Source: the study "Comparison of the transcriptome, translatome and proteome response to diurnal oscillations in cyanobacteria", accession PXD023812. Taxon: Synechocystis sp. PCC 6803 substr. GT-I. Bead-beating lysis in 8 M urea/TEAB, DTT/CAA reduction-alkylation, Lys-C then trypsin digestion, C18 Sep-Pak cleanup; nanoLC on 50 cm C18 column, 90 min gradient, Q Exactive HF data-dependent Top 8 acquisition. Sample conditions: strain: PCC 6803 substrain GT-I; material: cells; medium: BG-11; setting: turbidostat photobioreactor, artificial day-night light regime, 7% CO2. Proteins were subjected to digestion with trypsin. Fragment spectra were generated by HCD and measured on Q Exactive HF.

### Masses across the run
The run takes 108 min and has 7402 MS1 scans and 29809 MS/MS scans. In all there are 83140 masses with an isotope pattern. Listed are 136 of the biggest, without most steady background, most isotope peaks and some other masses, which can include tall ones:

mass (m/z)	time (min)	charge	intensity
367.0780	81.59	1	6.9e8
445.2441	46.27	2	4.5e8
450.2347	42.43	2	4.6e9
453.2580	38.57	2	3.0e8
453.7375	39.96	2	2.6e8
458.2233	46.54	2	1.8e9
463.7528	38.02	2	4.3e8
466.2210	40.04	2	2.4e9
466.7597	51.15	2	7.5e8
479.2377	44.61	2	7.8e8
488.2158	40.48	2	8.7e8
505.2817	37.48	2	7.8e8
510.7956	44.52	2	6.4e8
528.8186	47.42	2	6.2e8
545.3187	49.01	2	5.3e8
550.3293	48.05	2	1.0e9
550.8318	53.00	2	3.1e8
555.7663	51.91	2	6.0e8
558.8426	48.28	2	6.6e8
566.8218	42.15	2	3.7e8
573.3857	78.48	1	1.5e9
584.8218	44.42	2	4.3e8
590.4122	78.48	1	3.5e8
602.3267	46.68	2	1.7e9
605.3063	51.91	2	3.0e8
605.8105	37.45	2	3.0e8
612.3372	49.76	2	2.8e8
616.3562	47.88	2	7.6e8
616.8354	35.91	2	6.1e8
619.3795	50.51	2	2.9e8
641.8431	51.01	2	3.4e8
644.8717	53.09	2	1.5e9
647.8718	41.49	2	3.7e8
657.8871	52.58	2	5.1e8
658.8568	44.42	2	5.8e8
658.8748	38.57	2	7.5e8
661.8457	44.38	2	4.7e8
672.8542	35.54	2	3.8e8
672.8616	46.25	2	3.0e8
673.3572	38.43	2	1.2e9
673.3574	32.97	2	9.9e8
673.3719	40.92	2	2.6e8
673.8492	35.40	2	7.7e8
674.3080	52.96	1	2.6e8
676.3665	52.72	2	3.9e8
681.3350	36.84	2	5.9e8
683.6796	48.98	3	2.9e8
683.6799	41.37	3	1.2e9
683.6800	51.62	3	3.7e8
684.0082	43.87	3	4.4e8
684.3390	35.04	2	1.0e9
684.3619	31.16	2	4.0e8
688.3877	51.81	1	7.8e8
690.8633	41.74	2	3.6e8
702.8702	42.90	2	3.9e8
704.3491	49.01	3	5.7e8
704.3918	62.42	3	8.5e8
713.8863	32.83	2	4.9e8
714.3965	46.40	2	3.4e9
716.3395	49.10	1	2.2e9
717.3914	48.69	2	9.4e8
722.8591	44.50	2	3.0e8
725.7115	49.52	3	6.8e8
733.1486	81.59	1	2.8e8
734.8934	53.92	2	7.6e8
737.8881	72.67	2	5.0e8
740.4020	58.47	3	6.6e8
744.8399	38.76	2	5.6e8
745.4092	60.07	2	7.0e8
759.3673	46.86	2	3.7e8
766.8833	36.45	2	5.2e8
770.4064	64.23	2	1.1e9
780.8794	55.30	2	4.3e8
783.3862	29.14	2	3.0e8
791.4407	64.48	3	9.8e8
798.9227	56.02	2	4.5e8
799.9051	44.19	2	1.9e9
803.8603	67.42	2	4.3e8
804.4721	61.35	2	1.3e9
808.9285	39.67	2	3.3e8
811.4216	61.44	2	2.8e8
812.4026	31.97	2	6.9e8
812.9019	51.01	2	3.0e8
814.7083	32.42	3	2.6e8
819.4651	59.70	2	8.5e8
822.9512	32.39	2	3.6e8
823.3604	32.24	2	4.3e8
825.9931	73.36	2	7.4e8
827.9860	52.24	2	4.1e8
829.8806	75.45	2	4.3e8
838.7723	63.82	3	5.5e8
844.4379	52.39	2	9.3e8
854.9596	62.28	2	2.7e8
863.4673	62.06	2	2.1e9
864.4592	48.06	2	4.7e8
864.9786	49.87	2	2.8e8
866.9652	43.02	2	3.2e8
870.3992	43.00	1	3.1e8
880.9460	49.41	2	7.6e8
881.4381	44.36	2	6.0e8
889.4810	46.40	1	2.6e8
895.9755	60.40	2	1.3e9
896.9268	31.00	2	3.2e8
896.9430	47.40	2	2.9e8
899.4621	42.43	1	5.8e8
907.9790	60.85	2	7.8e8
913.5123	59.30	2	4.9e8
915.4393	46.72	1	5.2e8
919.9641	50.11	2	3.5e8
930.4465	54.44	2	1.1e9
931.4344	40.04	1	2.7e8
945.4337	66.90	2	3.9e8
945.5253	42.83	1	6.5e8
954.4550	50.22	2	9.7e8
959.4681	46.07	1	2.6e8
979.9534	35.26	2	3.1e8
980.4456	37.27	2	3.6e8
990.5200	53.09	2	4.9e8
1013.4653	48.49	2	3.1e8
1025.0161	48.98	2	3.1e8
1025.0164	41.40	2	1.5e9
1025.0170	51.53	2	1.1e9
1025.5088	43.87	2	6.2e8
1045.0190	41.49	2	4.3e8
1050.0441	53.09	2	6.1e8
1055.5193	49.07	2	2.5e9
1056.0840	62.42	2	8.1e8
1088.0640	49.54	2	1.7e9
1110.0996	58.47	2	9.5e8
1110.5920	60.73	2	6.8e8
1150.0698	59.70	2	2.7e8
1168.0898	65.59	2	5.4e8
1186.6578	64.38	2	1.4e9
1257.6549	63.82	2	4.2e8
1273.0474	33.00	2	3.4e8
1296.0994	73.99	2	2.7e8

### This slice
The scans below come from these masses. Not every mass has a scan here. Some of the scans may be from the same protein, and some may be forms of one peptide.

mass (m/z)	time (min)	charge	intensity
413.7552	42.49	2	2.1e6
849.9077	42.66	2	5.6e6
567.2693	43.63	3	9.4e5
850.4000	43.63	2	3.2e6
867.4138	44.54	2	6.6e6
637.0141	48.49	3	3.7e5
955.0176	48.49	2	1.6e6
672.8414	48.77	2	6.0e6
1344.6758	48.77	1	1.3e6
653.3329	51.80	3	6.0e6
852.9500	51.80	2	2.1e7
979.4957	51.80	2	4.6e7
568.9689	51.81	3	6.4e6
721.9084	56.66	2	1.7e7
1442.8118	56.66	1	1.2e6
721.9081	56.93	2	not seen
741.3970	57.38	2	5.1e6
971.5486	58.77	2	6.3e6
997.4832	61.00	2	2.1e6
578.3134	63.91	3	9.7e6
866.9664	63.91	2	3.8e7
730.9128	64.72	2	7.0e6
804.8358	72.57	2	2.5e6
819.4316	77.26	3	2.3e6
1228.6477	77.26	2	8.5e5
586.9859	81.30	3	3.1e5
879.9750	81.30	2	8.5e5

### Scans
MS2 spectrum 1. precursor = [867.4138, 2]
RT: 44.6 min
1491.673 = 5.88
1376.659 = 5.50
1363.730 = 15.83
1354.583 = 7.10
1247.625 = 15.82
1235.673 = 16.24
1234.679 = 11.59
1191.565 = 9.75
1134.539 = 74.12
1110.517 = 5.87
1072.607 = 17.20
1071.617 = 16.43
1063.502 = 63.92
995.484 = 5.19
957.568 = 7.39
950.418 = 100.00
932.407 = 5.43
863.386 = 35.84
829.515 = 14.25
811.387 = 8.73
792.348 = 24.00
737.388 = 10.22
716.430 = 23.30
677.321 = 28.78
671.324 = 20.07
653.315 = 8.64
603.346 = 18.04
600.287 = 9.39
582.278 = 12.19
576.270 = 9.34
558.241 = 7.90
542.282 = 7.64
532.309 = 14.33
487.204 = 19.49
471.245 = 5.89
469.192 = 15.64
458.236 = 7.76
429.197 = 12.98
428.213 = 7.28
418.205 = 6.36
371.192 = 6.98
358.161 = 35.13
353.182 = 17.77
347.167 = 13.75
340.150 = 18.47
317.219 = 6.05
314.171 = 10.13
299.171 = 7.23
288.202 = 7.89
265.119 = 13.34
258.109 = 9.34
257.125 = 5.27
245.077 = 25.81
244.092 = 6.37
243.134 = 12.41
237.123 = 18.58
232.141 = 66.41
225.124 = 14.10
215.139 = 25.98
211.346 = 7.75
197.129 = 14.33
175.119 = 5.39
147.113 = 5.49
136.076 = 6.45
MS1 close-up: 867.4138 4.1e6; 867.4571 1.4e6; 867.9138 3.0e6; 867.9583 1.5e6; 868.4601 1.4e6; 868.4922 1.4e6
Candidate sequences:
* ELDELALSADTGTAN(+0.98)GR [0.99]
Protein: Protein FLAP1 homolog A (flpA, P74433)
Fragment annotation: 175.119 (y1) | 215.139 (a2) | 225.124 (b2-H2O) | 232.141 (y2) | 243.134 (b2) | 244.092 (int(AN(+0.98)G)) | 245.077 (int(DE)) | 314.171 (int(ELA)) | 340.150 (b3-H2O) | 347.167 (y3) | 358.161 (b3) | 418.205 (y4) | 429.197 (int(DELA)) | 469.192 (b4-H2O) | 471.245 (int(LDEL)) | 487.204 (b4) | 576.270 (y6) | 582.278 (b5-H2O) | 600.287 (b5) | 653.315 (b6-H2O) | 671.324 (b6) | 677.321 (y7) | 792.348 (y8) | 863.386 (y9) | 932.407 (y10-H2O) | 950.418 (y10) | 1063.502 (y11) | 1134.539 (y12) | 1247.625 (y13) | 1376.659 (y14)

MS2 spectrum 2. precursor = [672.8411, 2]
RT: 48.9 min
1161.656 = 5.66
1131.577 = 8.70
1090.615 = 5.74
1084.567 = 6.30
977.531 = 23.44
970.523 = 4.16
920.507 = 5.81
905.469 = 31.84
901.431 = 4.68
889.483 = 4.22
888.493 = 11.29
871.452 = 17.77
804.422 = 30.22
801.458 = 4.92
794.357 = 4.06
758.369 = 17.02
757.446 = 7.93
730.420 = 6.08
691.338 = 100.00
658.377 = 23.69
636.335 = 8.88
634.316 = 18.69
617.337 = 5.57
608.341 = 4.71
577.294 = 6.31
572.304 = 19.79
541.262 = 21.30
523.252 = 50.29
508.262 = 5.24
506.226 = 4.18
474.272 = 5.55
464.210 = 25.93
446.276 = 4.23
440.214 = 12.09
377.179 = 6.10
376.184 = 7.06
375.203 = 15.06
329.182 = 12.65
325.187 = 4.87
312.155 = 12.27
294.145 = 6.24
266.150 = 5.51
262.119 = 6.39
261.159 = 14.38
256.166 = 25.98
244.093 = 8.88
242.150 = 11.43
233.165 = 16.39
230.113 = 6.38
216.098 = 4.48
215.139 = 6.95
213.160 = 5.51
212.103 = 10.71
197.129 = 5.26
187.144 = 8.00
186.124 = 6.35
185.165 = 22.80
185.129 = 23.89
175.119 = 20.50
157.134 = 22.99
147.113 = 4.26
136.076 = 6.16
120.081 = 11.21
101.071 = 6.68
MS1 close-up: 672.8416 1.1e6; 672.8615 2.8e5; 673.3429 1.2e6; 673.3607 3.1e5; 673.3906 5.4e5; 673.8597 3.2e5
Candidate sequences:
* (-17.03)-QSLQTLGGISSDR [0.99]
Protein: Protein FLAP1 homolog A (flpA, P74433)
Fragment annotation: 101.071 (imm. Q) | 175.119 (y1) | 187.144 (int(TL-CO)) | 197.129 (int(TL-H2O)) | 212.103 (int(QT-H2O)) | 215.139 (int(TL)) | 230.113 (int(QT)) | 242.150 (int(LQ)) | 294.145 (b3-H2O) | 312.155 (b3) | 329.182 (int(SLQ)) | 377.179 (y3) | 440.214 (b4) | 464.210 (y4) | 508.262 (y10-H2O 2+) | 523.252 (b5-H2O) | 541.262 (b5) | 577.294 (y5) | 634.316 (y6) | 636.335 (b6-H2O) | 691.338 (y7) | 804.422 (y8) | 905.469 (y9)
Another precursor seems to contribute: AIALGYVPTELAK, 2+, precursor 673.39. Ions: 147.113 (y1) | 185.129 (b2) | 256.166 (b3) | 658.377 (y6) | 757.446 (y7) | 920.507 (y8) | 977.531 (y9) | 1090.615 (y10) | 1161.656 (y11)

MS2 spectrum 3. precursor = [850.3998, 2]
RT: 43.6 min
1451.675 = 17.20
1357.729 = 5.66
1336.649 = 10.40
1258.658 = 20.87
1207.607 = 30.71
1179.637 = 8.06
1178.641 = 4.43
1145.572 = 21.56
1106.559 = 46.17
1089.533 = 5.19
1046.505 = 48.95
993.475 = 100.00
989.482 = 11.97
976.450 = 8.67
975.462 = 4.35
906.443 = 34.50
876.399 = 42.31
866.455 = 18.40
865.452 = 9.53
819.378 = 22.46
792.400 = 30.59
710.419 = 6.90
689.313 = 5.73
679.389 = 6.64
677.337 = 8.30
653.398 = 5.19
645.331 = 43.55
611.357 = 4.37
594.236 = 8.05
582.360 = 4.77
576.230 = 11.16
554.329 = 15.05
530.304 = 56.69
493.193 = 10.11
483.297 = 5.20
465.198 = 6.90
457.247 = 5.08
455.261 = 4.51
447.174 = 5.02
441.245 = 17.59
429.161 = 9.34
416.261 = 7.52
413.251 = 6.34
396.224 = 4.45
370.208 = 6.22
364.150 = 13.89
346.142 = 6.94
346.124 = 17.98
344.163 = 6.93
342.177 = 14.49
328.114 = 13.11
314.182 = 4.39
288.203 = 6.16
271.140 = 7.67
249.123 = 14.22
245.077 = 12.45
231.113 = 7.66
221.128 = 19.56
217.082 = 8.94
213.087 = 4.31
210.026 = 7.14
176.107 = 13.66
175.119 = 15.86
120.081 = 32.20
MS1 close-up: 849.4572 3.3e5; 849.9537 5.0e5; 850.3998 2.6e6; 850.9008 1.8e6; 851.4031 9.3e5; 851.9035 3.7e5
Candidate sequences:
* FTDETLSNFN(+0.98)NQLR [0.95]
Protein: Protein FLAP1 homolog A (flpA, P74433)
Fragment annotation: 120.081 (imm. F) | 175.119 (y1) | 217.082 (int(TD)) | 221.128 (a2) | 231.113 (b2-H2O) | 245.077 (int(DE)) | 249.123 (b2) | 288.203 (y2) | 328.114 (int(TDE-H2O)) | 346.124 (int(TDE)) | 346.142 (b3-H2O) | 364.150 (b3) | 416.261 (y3) | 447.174 (int(TDET)) | 465.198 (a4) | 493.193 (b4) | 530.304 (y4) | 576.230 (b5-H2O) | 594.236 (b5) | 645.331 (y5) | 689.313 (b6-H2O) | 792.400 (y6) | 906.443 (y7) | 975.462 (y8-H2O) | 976.450 (y8-NH3) | 993.475 (y8) | 1089.533 (y9-NH3) | 1106.559 (y9) | 1207.607 (y10) | 1336.649 (y11) | 1451.675 (y12)

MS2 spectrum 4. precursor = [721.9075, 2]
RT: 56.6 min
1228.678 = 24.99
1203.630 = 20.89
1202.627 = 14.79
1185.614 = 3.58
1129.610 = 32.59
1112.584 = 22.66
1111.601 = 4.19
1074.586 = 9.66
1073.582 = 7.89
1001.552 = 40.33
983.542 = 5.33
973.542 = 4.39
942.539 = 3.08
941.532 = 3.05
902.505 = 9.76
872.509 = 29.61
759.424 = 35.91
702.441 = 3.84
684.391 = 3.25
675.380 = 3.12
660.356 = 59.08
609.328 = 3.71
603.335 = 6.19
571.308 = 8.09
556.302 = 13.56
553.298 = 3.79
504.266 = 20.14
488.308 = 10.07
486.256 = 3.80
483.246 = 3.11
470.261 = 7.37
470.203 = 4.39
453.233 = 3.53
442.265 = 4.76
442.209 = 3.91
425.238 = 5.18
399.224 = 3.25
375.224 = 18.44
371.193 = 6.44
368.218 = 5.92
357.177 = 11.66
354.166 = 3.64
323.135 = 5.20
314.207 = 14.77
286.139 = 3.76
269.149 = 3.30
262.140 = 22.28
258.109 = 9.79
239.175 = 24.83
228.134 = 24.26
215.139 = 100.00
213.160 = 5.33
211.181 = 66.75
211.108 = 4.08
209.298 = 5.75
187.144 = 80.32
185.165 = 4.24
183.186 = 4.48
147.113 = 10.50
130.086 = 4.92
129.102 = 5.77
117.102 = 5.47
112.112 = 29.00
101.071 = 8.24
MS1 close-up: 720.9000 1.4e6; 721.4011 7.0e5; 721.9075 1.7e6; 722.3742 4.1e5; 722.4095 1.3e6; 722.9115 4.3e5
Candidate sequences:
* TLVQELVGVELDK [0.99]
Protein: Ribonuclease D (rnd, Q55641)
Fragment annotation: 101.071 (imm. Q) | 129.102 (y1-H2O) | 130.086 (y1-NH3) | 147.113 (y1) | 185.165 (int(LV-CO)) | 187.144 (a2) | 213.160 (int(LV)) | 215.139 (b2) | 228.134 (int(VQ)) | 258.109 (int(QE)) | 262.140 (y2) | 286.139 (int(GVE)) | 314.207 (b3) | 357.177 (int(VQE)) | 371.193 (int(QEL)) | 375.224 (y3) | 399.224 (int(ELVG)) | 425.238 (b4-NH3) | 442.265 (b4) | 470.261 (int(LVQE)) | 486.256 (y4-H2O) | 504.266 (y4) | 553.298 (b5-H2O) | 556.302 (y10-H2O 2+) | 571.308 (b5) | 603.335 (y5) | 660.356 (y6) | 684.391 (b6) | 759.424 (y7) | 872.509 (y8) | 983.542 (y9-H2O) | 1001.552 (y9) | 1111.601 (y10-H2O) | 1112.584 (y10-NH3) | 1129.610 (y10) | 1228.678 (y11)

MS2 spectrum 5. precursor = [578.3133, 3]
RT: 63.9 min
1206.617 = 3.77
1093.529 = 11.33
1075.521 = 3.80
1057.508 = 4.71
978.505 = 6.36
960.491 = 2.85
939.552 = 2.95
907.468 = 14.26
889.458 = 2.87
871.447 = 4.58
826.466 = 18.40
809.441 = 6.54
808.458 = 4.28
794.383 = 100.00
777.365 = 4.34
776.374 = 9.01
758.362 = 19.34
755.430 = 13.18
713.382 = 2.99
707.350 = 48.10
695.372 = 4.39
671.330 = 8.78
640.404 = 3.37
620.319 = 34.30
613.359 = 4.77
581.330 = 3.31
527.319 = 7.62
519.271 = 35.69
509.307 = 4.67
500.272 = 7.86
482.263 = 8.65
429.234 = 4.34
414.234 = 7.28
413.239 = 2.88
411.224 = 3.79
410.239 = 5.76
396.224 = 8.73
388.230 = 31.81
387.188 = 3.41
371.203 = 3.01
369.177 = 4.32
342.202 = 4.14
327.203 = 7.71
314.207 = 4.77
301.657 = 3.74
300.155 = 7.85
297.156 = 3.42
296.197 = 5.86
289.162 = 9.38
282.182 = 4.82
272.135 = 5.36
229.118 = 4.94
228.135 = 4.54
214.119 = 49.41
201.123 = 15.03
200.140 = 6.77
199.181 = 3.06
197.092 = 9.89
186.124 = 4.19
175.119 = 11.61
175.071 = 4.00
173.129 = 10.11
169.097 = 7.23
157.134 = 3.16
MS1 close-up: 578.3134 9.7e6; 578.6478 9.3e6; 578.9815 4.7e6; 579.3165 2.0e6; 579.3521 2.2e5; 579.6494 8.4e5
Candidate sequences:
* VNISLLDALSSTMVNR [0.99]
Protein: Thylakoid-associated protein slr0729 (slr0729, P72673)
Fragment annotation: 173.129 (int(IS-CO)) | 175.071 (int(SS)) | 175.119 (y1) | 186.124 (a2) | 197.092 (b2-NH3) | 200.140 (int(NI-CO)) | 201.123 (int(IS)) | 214.119 (b2) | 228.135 (int(NI)) | 229.118 (int(LD)) | 272.135 (y2-NH3) | 289.162 (y2) | 296.197 (int(ISL-H2O)) | 300.155 (int(LDA)) | 301.657 (y5-H2O 2+) | 314.207 (int(ISL)) | 327.203 (b3) | 342.202 (int(LLD)) | 371.203 (y3-NH3) | 387.188 (int(DALS)) | 388.230 (y3) | 396.224 (b4-H2O) | 413.239 (int(LLDA)) | 414.234 (b4) | 429.234 (int(SLLD)) | 509.307 (b5-H2O) | 519.271 (y4) | 527.319 (b5) | 620.319 (y5) | 640.404 (b6) | 707.350 (y6) | 755.430 (b7) | 776.374 (y7-H2O) | 794.383 (y7) | 808.458 (b8-H2O) | 809.441 (b8-NH3) | 826.466 (b8) | 889.458 (y8-H2O) | 907.468 (y8) | 939.552 (b9) | 960.491 (y9-H2O) | 978.505 (y9) | 1075.521 (y10-H2O) | 1093.529 (y10) | 1206.617 (y11)

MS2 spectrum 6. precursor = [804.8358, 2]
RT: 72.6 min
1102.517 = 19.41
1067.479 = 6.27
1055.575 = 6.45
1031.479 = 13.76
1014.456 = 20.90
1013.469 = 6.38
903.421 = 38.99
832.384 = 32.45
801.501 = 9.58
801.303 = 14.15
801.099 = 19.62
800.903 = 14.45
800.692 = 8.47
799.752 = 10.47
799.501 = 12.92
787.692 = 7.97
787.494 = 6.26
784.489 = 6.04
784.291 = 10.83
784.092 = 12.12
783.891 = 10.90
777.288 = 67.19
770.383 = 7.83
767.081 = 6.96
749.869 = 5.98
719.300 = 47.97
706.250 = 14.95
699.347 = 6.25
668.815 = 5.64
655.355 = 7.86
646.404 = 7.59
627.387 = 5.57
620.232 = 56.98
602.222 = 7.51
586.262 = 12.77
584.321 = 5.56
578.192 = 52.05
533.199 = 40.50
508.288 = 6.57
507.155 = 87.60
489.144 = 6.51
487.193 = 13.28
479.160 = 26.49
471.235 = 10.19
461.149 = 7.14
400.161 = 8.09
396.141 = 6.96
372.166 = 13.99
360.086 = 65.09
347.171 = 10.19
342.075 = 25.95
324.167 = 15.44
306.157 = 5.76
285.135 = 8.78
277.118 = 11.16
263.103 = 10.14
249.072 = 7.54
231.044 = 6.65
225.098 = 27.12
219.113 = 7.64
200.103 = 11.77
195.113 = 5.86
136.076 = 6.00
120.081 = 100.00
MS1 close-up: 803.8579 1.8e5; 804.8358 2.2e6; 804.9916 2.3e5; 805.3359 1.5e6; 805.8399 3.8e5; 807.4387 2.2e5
Candidate sequences:
* C(+39.99)SEFAQAIVSHFDD [0.75]
Protein: Isocitrate dehydrogenase [NADP] (icd, P80046), if the peptide is right
Fragment annotation: 120.081 (imm. F) | 200.103 (int(AQ)) | 219.113 (int(FA)) | 225.098 (int(SH)) | 231.044 (b2) | 249.072 (y2) | 263.103 (int(FD)) | 277.118 (int(EF)) | 285.135 (int(HF)) | 306.157 (int(VSH-H2O)) | 324.167 (int(VSH)) | 342.075 (b3-H2O) | 347.171 (int(FAQ)) | 360.086 (b3) | 372.166 (int(SHF)) | 396.141 (y3) | 400.161 (int(HFD)) | 471.235 (int(VSHF)) | 479.160 (a4) | 487.193 (int(SHFD)) | 489.144 (b4-H2O) | 507.155 (b4) | 533.199 (y4) | 578.192 (b5) | 602.222 (y5-H2O) | 620.232 (y5) | 706.250 (b6) | 719.300 (y6) | 777.288 (b7) | 832.384 (y7) | 903.421 (y8) | 1013.469 (y9-H2O) | 1014.456 (y9-NH3) | 1031.479 (y9) | 1102.517 (y10)

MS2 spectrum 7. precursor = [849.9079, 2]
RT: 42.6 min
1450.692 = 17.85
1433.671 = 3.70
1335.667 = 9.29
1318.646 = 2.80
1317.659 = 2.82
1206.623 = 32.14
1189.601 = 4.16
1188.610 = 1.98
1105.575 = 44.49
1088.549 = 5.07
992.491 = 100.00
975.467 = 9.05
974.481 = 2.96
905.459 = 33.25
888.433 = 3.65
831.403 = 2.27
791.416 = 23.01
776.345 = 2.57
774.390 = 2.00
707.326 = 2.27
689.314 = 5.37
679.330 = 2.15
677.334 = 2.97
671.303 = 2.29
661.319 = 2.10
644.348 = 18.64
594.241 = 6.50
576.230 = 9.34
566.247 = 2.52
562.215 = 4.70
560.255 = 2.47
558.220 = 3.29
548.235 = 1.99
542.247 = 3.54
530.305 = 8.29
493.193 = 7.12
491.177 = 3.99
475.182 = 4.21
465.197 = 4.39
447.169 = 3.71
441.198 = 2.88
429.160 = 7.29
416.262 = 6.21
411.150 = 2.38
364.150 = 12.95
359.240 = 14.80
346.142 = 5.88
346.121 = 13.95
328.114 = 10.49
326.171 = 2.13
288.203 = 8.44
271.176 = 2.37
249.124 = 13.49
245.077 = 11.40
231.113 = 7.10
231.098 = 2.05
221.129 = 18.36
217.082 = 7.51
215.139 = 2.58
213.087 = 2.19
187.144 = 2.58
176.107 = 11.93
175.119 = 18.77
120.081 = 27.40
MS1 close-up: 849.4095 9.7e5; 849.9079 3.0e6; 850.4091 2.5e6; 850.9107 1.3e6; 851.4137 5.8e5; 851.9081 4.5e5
Against scan 3, this peptide measures about 0.98 Da lighter. Recurring here: scan 3's b2, b3, b4, b5, y1, y2, y3 and y4. Moved by the same mass: that scan's y5 to 644.348, y6 to 791.416, y7 to 905.459, y8 to 992.491, y9 to 1105.575.
Candidate sequences:
* FTDETLSNFNNQLR [0.99]
Protein: Protein FLAP1 homolog A (flpA, P74433)
Fragment annotation: 120.081 (imm. F) | 175.119 (y1) | 187.144 (int(TL-CO)) | 213.087 (int(ET-H2O)) | 215.139 (int(TL)) | 217.082 (int(TD)) | 221.129 (a2) | 231.098 (int(ET)) | 231.113 (b2-H2O) | 245.077 (int(DE)) | 249.124 (b2) | 271.176 (y2-NH3) | 288.203 (y2) | 346.142 (b3-H2O) | 364.150 (b3) | 416.262 (y3) | 447.169 (int(TDET)) | 465.197 (a4) | 475.182 (b4-H2O) | 493.193 (b4) | 530.305 (y4) | 566.247 (a5) | 576.230 (b5-H2O) | 594.241 (b5) | 644.348 (y5) | 679.330 (a6) | 689.314 (b6-H2O) | 707.326 (b6) | 774.390 (y6-NH3) | 776.345 (b7-H2O) | 791.416 (y6) | 888.433 (y7-NH3) | 905.459 (y7) | 974.481 (y8-H2O) | 975.467 (y8-NH3) | 992.491 (y8) | 1088.549 (y9-NH3) | 1105.575 (y9) | 1188.610 (y10-H2O) | 1189.601 (y10-NH3) | 1206.623 (y10) | 1317.659 (y11-H2O) | 1318.646 (y11-NH3) | 1335.667 (y11) | 1433.671 (y12-NH3) | 1450.692 (y12)

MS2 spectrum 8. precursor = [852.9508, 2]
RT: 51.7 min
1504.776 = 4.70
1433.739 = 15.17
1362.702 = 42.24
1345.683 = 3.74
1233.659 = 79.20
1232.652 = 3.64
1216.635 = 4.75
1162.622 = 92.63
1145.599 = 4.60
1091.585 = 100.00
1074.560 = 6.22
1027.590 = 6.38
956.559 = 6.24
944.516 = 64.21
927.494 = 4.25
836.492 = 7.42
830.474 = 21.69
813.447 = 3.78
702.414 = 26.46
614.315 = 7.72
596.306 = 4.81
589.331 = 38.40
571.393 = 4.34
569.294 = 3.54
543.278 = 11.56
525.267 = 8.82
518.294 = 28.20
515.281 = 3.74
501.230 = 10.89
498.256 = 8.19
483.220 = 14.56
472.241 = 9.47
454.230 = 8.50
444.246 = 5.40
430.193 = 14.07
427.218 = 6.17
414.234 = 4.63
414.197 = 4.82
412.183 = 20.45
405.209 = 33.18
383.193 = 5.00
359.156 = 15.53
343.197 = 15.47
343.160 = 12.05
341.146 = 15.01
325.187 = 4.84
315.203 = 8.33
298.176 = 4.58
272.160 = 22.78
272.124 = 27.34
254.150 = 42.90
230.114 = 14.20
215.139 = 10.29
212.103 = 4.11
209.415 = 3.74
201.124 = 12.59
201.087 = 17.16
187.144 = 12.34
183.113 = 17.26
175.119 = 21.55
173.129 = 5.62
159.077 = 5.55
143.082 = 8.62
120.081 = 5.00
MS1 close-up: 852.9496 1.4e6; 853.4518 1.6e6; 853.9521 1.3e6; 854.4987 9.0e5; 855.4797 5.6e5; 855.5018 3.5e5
Candidate sequences:
* LSAAEAAFNQLALTER [0.99]
Protein: Protein FLAP1 homolog A (flpA, P74433)
Fragment annotation: 120.081 (imm. F) | 143.082 (int(AA)) | 159.077 (int(SA)) | 173.129 (a2) | 175.119 (y1) | 183.113 (b2-H2O) | 187.144 (int(LT-CO)) | 201.087 (int(AE)) | 201.124 (b2) | 212.103 (int(SAA-H2O)) | 215.139 (int(LT)) | 230.114 (int(SAA)) | 254.150 (b3-H2O) | 272.124 (int(AAE)) | 272.160 (b3) | 315.203 (a4) | 325.187 (b4-H2O) | 343.160 (int(AAEA)) | 343.197 (b4) | 359.156 (int(SAAE)) | 405.209 (y3) | 444.246 (a5) | 454.230 (b5-H2O) | 472.241 (b5) | 515.281 (a6) | 518.294 (y4) | 525.267 (b6-H2O) | 543.278 (b6) | 589.331 (y5) | 596.306 (b7-H2O) | 614.315 (b7) | 702.414 (y6) | 813.447 (y7-NH3) | 830.474 (y7) | 927.494 (y8-NH3) | 944.516 (y8) | 1074.560 (y9-NH3) | 1091.585 (y9) | 1145.599 (y10-NH3) | 1162.622 (y10) | 1216.635 (y11-NH3) | 1233.659 (y11) | 1345.683 (y12-NH3) | 1362.702 (y12) | 1433.739 (y13) | 1504.776 (y14)

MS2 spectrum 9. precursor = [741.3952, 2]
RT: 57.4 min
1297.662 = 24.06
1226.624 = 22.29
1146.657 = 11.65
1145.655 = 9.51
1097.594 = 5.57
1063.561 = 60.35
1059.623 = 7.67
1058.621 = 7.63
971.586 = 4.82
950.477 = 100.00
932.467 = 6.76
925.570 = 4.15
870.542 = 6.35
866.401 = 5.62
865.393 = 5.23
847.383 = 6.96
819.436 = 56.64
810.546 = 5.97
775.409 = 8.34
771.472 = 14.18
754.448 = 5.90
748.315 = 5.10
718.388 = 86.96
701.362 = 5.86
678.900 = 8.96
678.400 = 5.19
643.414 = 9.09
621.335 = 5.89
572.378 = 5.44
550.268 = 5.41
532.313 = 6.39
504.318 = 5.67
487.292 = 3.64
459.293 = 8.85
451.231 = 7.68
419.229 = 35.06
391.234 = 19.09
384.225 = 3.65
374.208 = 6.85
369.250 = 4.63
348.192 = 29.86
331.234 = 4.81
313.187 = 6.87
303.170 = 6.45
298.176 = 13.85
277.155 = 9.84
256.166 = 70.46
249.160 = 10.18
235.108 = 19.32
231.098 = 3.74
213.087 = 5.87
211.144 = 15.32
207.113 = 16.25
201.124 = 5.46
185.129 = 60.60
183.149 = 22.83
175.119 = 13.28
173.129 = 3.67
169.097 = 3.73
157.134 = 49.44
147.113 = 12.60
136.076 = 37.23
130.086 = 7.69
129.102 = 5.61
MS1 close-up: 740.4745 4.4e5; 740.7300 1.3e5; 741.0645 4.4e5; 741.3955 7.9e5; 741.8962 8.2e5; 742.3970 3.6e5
Candidate sequences:
* AIAYLMTPGIFER [0.99]
Protein: CRISPR-associated RAMP Cmr3 (sll7089, Q6ZEA9)
Fragment annotation: 136.076 (imm. Y) | 157.134 (a2) | 175.119 (y1) | 185.129 (b2) | 207.113 (int(AY-CO)) | 235.108 (int(AY)) | 249.160 (int(YL-CO)) | 256.166 (b3) | 277.155 (int(YL)) | 348.192 (int(IAY)) | 391.234 (a4) | 419.229 (b4) | 451.231 (y3) | 504.318 (a5) | 532.313 (b5) | 621.335 (y5) | 701.362 (y6-NH3) | 718.388 (y6) | 819.436 (y7) | 932.467 (y8-H2O) | 950.477 (y8) | 1063.561 (y9) | 1226.624 (y10) | 1297.662 (y11)
Another precursor seems to contribute: ETYNSLGVPISSTVQAIQAIK, 3+, precursor 740.40. Ions: 147.113 (y1) | 231.098 (b2) | 331.234 (y3) | 459.293 (y4) | 572.378 (y5) | 643.414 (y6) | 771.472 (y7) | 870.542 (y8) | 971.586 (y9) | 1058.621 (y10) | 1145.655 (y11)

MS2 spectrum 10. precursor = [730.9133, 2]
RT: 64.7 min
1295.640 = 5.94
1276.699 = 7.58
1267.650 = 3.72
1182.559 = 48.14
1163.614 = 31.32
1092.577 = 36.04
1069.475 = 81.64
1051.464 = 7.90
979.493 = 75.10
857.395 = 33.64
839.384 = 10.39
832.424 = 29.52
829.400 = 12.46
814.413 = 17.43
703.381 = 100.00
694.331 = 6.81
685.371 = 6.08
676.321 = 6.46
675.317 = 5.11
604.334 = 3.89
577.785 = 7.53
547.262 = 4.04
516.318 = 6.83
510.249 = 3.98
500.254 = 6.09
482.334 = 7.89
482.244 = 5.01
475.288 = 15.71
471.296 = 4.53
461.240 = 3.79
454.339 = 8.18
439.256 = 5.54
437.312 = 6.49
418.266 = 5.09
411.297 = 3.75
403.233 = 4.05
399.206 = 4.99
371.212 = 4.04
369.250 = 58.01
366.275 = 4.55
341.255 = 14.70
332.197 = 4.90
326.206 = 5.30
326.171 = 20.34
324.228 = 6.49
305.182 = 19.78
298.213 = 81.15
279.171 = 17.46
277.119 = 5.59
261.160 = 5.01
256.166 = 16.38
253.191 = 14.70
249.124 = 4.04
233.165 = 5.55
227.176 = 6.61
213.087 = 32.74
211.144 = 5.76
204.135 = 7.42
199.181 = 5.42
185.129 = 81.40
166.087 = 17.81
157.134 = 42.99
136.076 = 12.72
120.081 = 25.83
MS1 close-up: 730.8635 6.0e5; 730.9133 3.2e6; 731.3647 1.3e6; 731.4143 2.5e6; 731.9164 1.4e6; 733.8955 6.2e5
Candidate sequences:
* ALLALFEPMGLTGK [0.99]
Protein: Protein translocase subunit SecD (secD, Q55610)
Fragment annotation: 120.081 (imm. F) | 157.134 (a2) | 185.129 (b2) | 199.181 (int(LL-CO)) | 204.135 (y2) | 227.176 (int(LL)) | 233.165 (int(LF-CO)) | 249.124 (int(FE-CO)) | 261.160 (int(LF)) | 277.119 (int(FE)) | 298.213 (b3) | 305.182 (y3) | 332.197 (int(ALF)) | 341.255 (a4) | 369.250 (b4) | 399.206 (int(PMGL)) | 411.297 (int(LLAL)) | 418.266 (y4) | 454.339 (a5) | 461.240 (int(ALFE)) | 475.288 (y5) | 482.334 (b5) | 500.254 (int(PMGLT)) | 685.371 (y7-H2O) | 703.381 (y7) | 814.413 (y8-H2O) | 832.424 (y8) | 979.493 (y9) | 1092.577 (y10) | 1163.614 (y11) | 1276.699 (y12)

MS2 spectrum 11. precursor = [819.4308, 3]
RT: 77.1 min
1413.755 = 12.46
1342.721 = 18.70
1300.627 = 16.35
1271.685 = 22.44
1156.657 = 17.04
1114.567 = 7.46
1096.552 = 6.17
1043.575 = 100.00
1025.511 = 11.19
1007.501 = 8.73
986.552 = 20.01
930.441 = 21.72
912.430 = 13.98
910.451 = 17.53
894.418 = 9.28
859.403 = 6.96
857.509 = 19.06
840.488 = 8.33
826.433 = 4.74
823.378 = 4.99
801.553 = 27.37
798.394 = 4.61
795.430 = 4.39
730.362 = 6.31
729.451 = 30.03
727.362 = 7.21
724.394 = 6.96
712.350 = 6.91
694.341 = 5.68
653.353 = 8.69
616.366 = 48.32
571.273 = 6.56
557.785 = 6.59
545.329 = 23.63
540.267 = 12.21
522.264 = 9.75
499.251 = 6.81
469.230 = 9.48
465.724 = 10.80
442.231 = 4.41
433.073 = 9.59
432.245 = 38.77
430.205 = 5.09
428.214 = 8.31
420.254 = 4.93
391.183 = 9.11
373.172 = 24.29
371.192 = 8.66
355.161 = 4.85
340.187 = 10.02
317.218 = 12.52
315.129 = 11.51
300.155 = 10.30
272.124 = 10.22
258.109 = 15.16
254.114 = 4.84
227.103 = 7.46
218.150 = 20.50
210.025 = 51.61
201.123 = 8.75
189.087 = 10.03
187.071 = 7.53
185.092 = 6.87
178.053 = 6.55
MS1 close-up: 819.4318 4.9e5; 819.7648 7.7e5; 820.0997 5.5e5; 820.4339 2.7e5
Candidate sequences:
* TSTTPEIEALAADIGEQIAIDVAK [0.99]
Protein: Thylakoid-associated protein slr0729 (slr0729, P72673)
Fragment annotation: 187.071 (int(AD)) | 189.087 (b2) | 201.123 (y2-NH3) | 218.150 (y2) | 227.103 (int(PE)) | 258.109 (int(EQ)) | 272.124 (b3-H2O) | 300.155 (int(TTP)) | 315.129 (int(GEQ)) | 317.218 (y3) | 340.187 (int(PEI)) | 371.192 (int(EQI)) | 373.172 (b4-H2O) | 391.183 (b4) | 420.254 (y8-H2O 2+) | 428.214 (int(IGEQ)) | 432.245 (y4) | 442.231 (int(EQIA)) | 469.230 (int(PEIE)) | 540.267 (int(PEIEA)) | 545.329 (y5) | 616.366 (y6) | 653.353 (int(PEIEAL)) | 712.350 (b7-H2O) | 729.451 (y7) | 730.362 (b7) | 840.488 (y8-NH3) | 857.509 (y8) | 859.403 (b8) | 912.430 (b9-H2O) | 930.441 (b9) | 986.552 (y9) | 1025.511 (b10-H2O) | 1043.575 (y10) | 1096.552 (b11-H2O) | 1114.567 (b11) | 1156.657 (y11) | 1271.685 (y12) | 1300.627 (b13) | 1342.721 (y13) | 1413.755 (y14)

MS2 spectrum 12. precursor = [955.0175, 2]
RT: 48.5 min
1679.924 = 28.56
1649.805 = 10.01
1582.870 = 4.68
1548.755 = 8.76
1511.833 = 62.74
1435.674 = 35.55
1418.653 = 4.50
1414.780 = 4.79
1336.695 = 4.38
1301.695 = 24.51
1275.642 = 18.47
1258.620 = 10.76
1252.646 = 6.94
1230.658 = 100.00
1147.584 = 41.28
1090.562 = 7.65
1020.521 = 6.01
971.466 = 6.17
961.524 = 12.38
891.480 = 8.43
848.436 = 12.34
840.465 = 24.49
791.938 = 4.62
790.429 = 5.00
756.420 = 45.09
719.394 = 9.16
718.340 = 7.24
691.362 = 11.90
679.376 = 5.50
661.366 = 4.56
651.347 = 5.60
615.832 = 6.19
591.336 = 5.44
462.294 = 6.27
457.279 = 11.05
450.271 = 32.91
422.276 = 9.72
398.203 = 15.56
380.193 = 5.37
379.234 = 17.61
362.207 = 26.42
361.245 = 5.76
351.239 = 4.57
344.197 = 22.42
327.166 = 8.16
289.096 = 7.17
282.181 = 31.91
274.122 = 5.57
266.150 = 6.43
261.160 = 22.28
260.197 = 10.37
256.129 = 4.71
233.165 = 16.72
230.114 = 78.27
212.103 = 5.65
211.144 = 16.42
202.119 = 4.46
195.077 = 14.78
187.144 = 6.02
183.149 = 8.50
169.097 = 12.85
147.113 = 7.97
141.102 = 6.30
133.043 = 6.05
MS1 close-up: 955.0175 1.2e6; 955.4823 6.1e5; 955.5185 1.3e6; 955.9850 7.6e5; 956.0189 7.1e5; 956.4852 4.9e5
Candidate sequences:
* TQPAPLAPLETVSQTDIK [0.98]
Protein: CRISPR-associated RAMP Cmr3 (sll7089, Q6ZEA9)
Fragment annotation: 141.102 (int(PA-CO)) | 147.113 (y1) | 169.097 (int(PA)) | 183.149 (int(PL-CO)) | 202.119 (a2) | 211.144 (int(PL)) | 212.103 (b2-H2O) | 230.114 (b2) | 260.197 (y2) | 266.150 (int(PAP)) | 282.181 (int(APL)) | 327.166 (b3) | 379.234 (int(PAPL)) | 380.193 (b4-H2O) | 398.203 (b4) | 450.271 (int(PAPLA)) | 615.832 (y11 2+) | 651.347 (y12 2+) | 661.366 (b7-H2O) | 679.376 (b7) | 691.362 (y6) | 756.420 (y14 2+) | 790.429 (y7) | 791.938 (y15 2+) | 840.465 (y16 2+) | 891.480 (y8) | 1020.521 (y9) | 1230.658 (y11) | 1301.695 (y12) | 1414.780 (y13) | 1511.833 (y14) | 1582.870 (y15) | 1679.924 (y16)

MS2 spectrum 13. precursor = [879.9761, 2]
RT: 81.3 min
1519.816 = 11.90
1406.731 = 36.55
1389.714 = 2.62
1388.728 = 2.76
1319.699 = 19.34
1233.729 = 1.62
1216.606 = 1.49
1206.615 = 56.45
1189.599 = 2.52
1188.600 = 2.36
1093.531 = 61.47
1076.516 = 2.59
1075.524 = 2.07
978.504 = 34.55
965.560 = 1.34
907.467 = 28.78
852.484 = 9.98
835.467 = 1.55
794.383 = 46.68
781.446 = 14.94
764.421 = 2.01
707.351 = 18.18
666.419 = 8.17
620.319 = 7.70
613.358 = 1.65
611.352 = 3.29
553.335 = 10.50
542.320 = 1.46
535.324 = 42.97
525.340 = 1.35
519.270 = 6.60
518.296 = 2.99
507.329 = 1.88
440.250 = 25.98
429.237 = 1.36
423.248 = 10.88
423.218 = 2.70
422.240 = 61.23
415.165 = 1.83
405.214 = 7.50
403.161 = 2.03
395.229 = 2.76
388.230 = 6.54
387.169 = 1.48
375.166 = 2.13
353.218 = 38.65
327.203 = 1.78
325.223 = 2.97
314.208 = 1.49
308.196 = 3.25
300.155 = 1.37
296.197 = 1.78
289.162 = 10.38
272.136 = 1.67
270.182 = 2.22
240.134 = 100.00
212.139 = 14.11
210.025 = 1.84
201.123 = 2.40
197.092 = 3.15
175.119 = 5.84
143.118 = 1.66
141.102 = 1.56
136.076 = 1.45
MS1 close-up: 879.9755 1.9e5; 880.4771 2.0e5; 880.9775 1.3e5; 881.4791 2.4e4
Compared with scan 5, this peptide measures about 26.02 Da heavier. Shared peaks include scan 5's y4, y5, y6, y7, y8, y9, y10 and y11. Moved by the same mass: that scan's b2 to 240.134, b3 to 353.218, b4 to 440.250, b5 to 553.335, b6 to 666.419.
Candidate sequences:
* (+26.02)-VNISLLDALSSTMVNR [0.90]
Protein: Thylakoid-associated protein slr0729 (slr0729, P72673)
Fragment annotation: 175.119 (y1) | 201.123 (int(IS)) | 212.139 (a2) | 240.134 (b2) | 272.136 (y2-NH3) | 289.162 (y2) | 296.197 (int(ISL-H2O)) | 300.155 (int(LDA)) | 314.208 (int(ISL)) | 325.223 (a3) | 353.218 (b3) | 388.230 (y3) | 422.240 (b4-H2O) | 429.237 (int(SLLD)) | 440.250 (b4) | 519.270 (y4) | 525.340 (a5) | 535.324 (b5-H2O) | 553.335 (b5) | 620.319 (y5) | 666.419 (b6) | 707.351 (y6) | 764.421 (b7-NH3) | 781.446 (b7) | 794.383 (y7) | 852.484 (b8) | 907.467 (y8) | 965.560 (b9) | 978.504 (y9) | 1075.524 (y10-H2O) | 1093.531 (y10) | 1188.600 (y11-H2O) | 1189.599 (y11-NH3) | 1206.615 (y11) | 1319.699 (y12) | 1388.728 (y13-H2O) | 1389.714 (y13-NH3) | 1406.731 (y13) | 1519.816 (y14)

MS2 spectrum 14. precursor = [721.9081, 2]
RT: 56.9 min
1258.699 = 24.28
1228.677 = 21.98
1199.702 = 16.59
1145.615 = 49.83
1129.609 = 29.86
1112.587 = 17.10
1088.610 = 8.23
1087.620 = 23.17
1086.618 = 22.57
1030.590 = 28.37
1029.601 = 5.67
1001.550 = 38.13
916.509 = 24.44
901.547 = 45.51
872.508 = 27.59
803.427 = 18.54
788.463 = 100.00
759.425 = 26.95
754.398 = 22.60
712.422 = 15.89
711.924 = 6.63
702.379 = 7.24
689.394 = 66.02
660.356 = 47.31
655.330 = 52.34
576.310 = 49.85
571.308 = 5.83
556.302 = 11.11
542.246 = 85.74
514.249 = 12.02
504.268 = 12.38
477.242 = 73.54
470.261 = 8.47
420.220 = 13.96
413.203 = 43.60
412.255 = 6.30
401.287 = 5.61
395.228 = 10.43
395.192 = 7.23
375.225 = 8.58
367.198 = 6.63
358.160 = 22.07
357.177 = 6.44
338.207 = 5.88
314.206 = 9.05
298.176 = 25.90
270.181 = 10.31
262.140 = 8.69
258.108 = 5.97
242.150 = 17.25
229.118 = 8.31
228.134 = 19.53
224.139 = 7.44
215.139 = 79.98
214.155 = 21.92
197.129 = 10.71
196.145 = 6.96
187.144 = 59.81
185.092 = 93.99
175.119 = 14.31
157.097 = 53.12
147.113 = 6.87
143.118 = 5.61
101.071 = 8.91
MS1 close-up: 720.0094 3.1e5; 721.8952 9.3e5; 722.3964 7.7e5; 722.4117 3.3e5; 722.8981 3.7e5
Same precursor as scan 4 and at about the same time. Shared peaks include that scan's y3, y4, y6, y7, y8, y9, y10 and y11.
Candidate sequences:
* TLVQELVGVELDK [0.99]
Protein: Ribonuclease D (rnd, Q55641)
Fragment annotation: 101.071 (imm. Q) | 147.113 (y1) | 187.144 (a2) | 197.129 (b2-H2O) | 215.139 (b2) | 262.140 (y2) | 270.181 (int(LVG)) | 314.206 (b3) | 357.177 (int(VQE)) | 358.160 (int(ELD)) | 375.225 (y3) | 470.261 (int(LVQE)) | 504.268 (y4) | 556.302 (y10-H2O 2+) | 571.308 (b5) | 660.356 (y6) | 759.425 (y7) | 872.508 (y8) | 1001.550 (y9) | 1112.587 (y10-NH3) | 1129.609 (y10) | 1228.677 (y11)

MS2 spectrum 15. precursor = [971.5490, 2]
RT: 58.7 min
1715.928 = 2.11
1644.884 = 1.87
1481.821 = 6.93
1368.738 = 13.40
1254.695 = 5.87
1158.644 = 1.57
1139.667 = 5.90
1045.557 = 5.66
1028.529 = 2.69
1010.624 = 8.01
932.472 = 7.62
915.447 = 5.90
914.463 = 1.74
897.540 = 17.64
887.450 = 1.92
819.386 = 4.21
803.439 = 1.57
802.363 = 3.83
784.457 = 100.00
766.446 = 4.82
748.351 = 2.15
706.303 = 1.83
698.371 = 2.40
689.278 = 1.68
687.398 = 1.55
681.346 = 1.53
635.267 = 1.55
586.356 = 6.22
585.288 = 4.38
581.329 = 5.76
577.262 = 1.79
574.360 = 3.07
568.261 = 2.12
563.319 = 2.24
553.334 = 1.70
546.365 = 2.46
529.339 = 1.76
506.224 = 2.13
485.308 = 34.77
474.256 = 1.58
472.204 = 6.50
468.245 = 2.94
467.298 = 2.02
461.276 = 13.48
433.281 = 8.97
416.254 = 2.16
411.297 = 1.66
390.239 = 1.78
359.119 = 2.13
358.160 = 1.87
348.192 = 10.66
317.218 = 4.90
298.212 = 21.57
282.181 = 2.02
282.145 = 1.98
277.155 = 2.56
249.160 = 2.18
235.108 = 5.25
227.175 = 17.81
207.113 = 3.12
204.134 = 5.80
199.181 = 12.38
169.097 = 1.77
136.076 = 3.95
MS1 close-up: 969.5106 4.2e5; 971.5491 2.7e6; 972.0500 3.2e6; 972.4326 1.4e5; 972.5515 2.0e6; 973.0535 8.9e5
Candidate sequences:
* LIAYLNDELIPTTPALGK [0.99]
Protein: Isocitrate dehydrogenase [NADP] (icd, P80046)
Fragment annotation: 136.076 (imm. Y) | 169.097 (int(PA)) | 199.181 (a2) | 204.134 (y2) | 207.113 (int(AY-CO)) | 227.175 (b2) | 235.108 (int(AY)) | 249.160 (int(YL-CO)) | 277.155 (int(YL)) | 282.181 (int(PAL)) | 298.212 (b3) | 317.218 (y3) | 348.192 (int(IAY)) | 358.160 (int(DEL)) | 359.119 (int(NDE)) | 433.281 (a4) | 461.276 (b4) | 468.245 (int(PTTPA)) | 472.204 (int(LNDE)) | 485.308 (y5) | 506.224 (int(YLND)) | 546.365 (a5) | 574.360 (b5) | 581.329 (int(PTTPAL)) | 586.356 (y6) | 687.398 (y7) | 766.446 (y8-H2O) | 784.457 (y8) | 897.540 (y9) | 914.463 (b8-H2O) | 915.447 (b8-NH3) | 932.472 (b8) | 1010.624 (y10) | 1028.529 (b9-NH3) | 1045.557 (b9) | 1139.667 (y11) | 1158.644 (b10) | 1254.695 (y12) | 1368.738 (y13) | 1481.821 (y14) | 1644.884 (y15) | 1715.928 (y16)

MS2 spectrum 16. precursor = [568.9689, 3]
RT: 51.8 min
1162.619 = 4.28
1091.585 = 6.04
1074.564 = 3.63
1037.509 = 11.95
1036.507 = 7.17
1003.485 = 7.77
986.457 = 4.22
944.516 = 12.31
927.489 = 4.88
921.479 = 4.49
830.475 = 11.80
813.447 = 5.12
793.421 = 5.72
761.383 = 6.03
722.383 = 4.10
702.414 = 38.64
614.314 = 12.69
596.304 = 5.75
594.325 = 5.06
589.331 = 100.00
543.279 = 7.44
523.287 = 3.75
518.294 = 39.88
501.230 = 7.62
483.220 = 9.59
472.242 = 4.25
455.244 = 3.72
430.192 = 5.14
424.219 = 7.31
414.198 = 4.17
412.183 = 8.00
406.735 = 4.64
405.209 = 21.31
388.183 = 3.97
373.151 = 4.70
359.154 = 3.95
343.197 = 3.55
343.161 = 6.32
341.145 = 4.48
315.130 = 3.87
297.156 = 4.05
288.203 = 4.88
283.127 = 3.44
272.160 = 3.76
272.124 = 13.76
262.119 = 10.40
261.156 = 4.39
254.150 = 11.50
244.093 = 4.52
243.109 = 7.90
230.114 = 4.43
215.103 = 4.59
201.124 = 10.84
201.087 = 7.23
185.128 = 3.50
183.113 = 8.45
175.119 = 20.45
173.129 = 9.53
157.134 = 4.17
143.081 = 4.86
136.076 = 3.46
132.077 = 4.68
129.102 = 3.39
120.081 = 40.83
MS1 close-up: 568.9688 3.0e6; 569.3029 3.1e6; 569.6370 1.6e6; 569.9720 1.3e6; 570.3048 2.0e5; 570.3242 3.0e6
The same neutral mass as scan 8, in a different charge state and at about the same time. Shared peaks include scan 8's y3, y4, y5, y6, y7, y8, y9 and y10.
Candidate sequences:
* LSAAEAAFNQLALTER [0.99]
Protein: Protein FLAP1 homolog A (flpA, P74433)
Fragment annotation: 120.081 (imm. F) | 143.081 (int(AA)) | 157.134 (int(LA-CO)) | 173.129 (a2) | 175.119 (y1) | 183.113 (b2-H2O) | 185.128 (int(LA)) | 201.087 (int(AE)) | 201.124 (b2) | 230.114 (int(SAA)) | 243.109 (int(NQ)) | 254.150 (b3-H2O) | 262.119 (int(FN)) | 272.124 (int(AAE)) | 272.160 (b3) | 343.161 (int(AAEA)) | 343.197 (b4) | 359.154 (int(SAAE)) | 388.183 (y3-NH3) | 405.209 (y3) | 406.735 (y7-H2O 2+) | 472.242 (b5) | 518.294 (y4) | 543.279 (b6) | 589.331 (y5) | 596.304 (b7-H2O) | 614.314 (b7) | 702.414 (y6) | 761.383 (b8) | 813.447 (y7-NH3) | 830.475 (y7) | 927.489 (y8-NH3) | 944.516 (y8) | 986.457 (b10-NH3) | 1003.485 (b10) | 1074.564 (y9-NH3) | 1091.585 (y9) | 1162.619 (y10)

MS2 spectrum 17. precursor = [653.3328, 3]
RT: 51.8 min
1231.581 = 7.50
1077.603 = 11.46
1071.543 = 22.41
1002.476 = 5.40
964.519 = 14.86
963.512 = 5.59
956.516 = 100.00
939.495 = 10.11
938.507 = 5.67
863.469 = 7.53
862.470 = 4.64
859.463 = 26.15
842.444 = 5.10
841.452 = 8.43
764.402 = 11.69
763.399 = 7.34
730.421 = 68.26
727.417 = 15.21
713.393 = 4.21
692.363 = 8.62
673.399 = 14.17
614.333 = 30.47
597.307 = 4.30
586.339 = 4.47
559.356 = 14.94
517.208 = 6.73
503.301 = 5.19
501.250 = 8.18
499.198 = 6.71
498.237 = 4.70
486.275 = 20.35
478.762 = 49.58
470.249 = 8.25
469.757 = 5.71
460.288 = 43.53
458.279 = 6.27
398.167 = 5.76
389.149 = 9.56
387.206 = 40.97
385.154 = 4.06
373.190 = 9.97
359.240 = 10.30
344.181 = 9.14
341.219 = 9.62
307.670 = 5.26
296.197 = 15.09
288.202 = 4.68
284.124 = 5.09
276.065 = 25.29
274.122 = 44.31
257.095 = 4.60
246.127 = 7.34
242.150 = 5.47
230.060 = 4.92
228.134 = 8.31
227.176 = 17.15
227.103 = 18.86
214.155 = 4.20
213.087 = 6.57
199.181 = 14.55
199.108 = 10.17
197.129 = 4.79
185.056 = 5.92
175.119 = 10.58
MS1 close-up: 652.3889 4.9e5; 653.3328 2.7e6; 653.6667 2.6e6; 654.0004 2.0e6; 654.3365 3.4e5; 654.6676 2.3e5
Candidate sequences:
* LC(+57.02)LVQIC(+57.02)DPEGNVTALR [0.99]
Protein: Ribonuclease D (rnd, Q55641)
Fragment annotation: 175.119 (y1) | 199.108 (int(PE-CO)) | 213.087 (int(DP)) | 214.155 (int(QI-CO)) | 227.103 (int(PE)) | 228.134 (int(VQ)) | 242.150 (int(QI)) | 246.127 (a2) | 274.122 (b2) | 276.065 (int(C(+57.02)D)) | 284.124 (int(PEG)) | 288.202 (y2) | 341.219 (int(LVQ)) | 359.240 (y3) | 373.190 (int(C(+57.02)LV)) | 387.206 (b3) | 389.149 (int(IC(+57.02)D)) | 398.167 (int(PEGN)) | 458.279 (a4) | 460.288 (y4) | 469.757 (y9-H2O 2+) | 470.249 (y9-NH3 2+) | 478.762 (y9 2+) | 486.275 (b4) | 501.250 (int(C(+57.02)LVQ)) | 517.208 (int(QIC(+57.02)D)) | 559.356 (y5) | 586.339 (a5) | 597.307 (b5-NH3) | 614.333 (b5) | 673.399 (y6) | 713.393 (y7-NH3) | 727.417 (b6) | 730.421 (y7) | 841.452 (y8-H2O) | 842.444 (y8-NH3) | 859.463 (y8) | 938.507 (y9-H2O) | 939.495 (y9-NH3) | 956.516 (y9) | 1002.476 (b8) | 1071.543 (y10) | 1231.581 (y11)
Another precursor seems to contribute: LLITVAPDGYLK, 2+, precursor 651.89. Ions: 227.176 (b2) | 692.363 (y6) | 763.399 (y7) | 862.470 (y8) | 963.512 (y9)

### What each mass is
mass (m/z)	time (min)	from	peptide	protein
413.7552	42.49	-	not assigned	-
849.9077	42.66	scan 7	FTDETLSNFNNQLR	flpA
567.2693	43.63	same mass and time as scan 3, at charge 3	FTDETLSNFN(+0.98)NQLR	flpA
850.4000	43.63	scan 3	FTDETLSNFN(+0.98)NQLR	flpA
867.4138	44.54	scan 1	ELDELALSADTGTAN(+0.98)GR	flpA
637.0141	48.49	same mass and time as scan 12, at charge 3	TQPAPLAPLETVSQTDIK	CRISPR-associated RAMP Cmr3 (Q6ZEA9)
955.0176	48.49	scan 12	TQPAPLAPLETVSQTDIK	CRISPR-associated RAMP Cmr3 (Q6ZEA9)
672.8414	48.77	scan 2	(-17.03)-QSLQTLGGISSDR	flpA
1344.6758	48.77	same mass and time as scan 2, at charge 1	(-17.03)-QSLQTLGGISSDR	flpA
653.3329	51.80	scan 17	LC(+57.02)LVQIC(+57.02)DPEGNVTALR	rnd
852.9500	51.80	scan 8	LSAAEAAFNQLALTER	flpA
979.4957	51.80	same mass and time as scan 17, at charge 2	LC(+57.02)LVQIC(+57.02)DPEGNVTALR	rnd
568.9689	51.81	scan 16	LSAAEAAFNQLALTER	flpA
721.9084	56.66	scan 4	TLVQELVGVELDK	rnd
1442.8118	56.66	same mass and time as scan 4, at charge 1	TLVQELVGVELDK	rnd
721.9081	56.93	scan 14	TLVQELVGVELDK	rnd
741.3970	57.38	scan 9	AIAYLMTPGIFER	CRISPR-associated RAMP Cmr3 (Q6ZEA9)
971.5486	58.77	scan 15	LIAYLNDELIPTTPALGK	icd
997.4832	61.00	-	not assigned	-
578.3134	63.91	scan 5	VNISLLDALSSTMVNR	slr0729
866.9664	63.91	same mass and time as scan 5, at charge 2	VNISLLDALSSTMVNR	slr0729
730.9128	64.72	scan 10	ALLALFEPMGLTGK	secD
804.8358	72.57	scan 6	C(+39.99)SEFAQAIVSHFDD (uncertain)	icd, if the peptide is right
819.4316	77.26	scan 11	TSTTPEIEALAADIGEQIAIDVAK	slr0729
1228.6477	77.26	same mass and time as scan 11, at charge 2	TSTTPEIEALAADIGEQIAIDVAK	slr0729
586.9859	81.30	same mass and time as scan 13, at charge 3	(+26.02)-VNISLLDALSSTMVNR	slr0729
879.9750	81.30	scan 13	(+26.02)-VNISLLDALSSTMVNR	slr0729

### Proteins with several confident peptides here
- Scans 1, 2, 3, 7, 8 and 16: 4 peptides of Protein FLAP1 homolog A (flpA, P74433). These scans cover residues 163-179, 209-224, 227-240 and 289-301 of its 333 residues.
- Scans 4, 14 and 17: 2 peptides of Ribonuclease D (rnd, Q55641). These scans cover residues 47-63 and 129-141 of its 217 residues.
- Scans 5, 11 and 13: 2 peptides of Thylakoid-associated protein slr0729 (slr0729, P72673). These scans cover residues 2-25 and 73-88 of its 101 residues.
- Scans 9 and 12: 2 peptides of CRISPR-associated RAMP Cmr3 (sll7089, Q6ZEA9). These scans cover residues 101-118 and 254-266 of its 370 residues.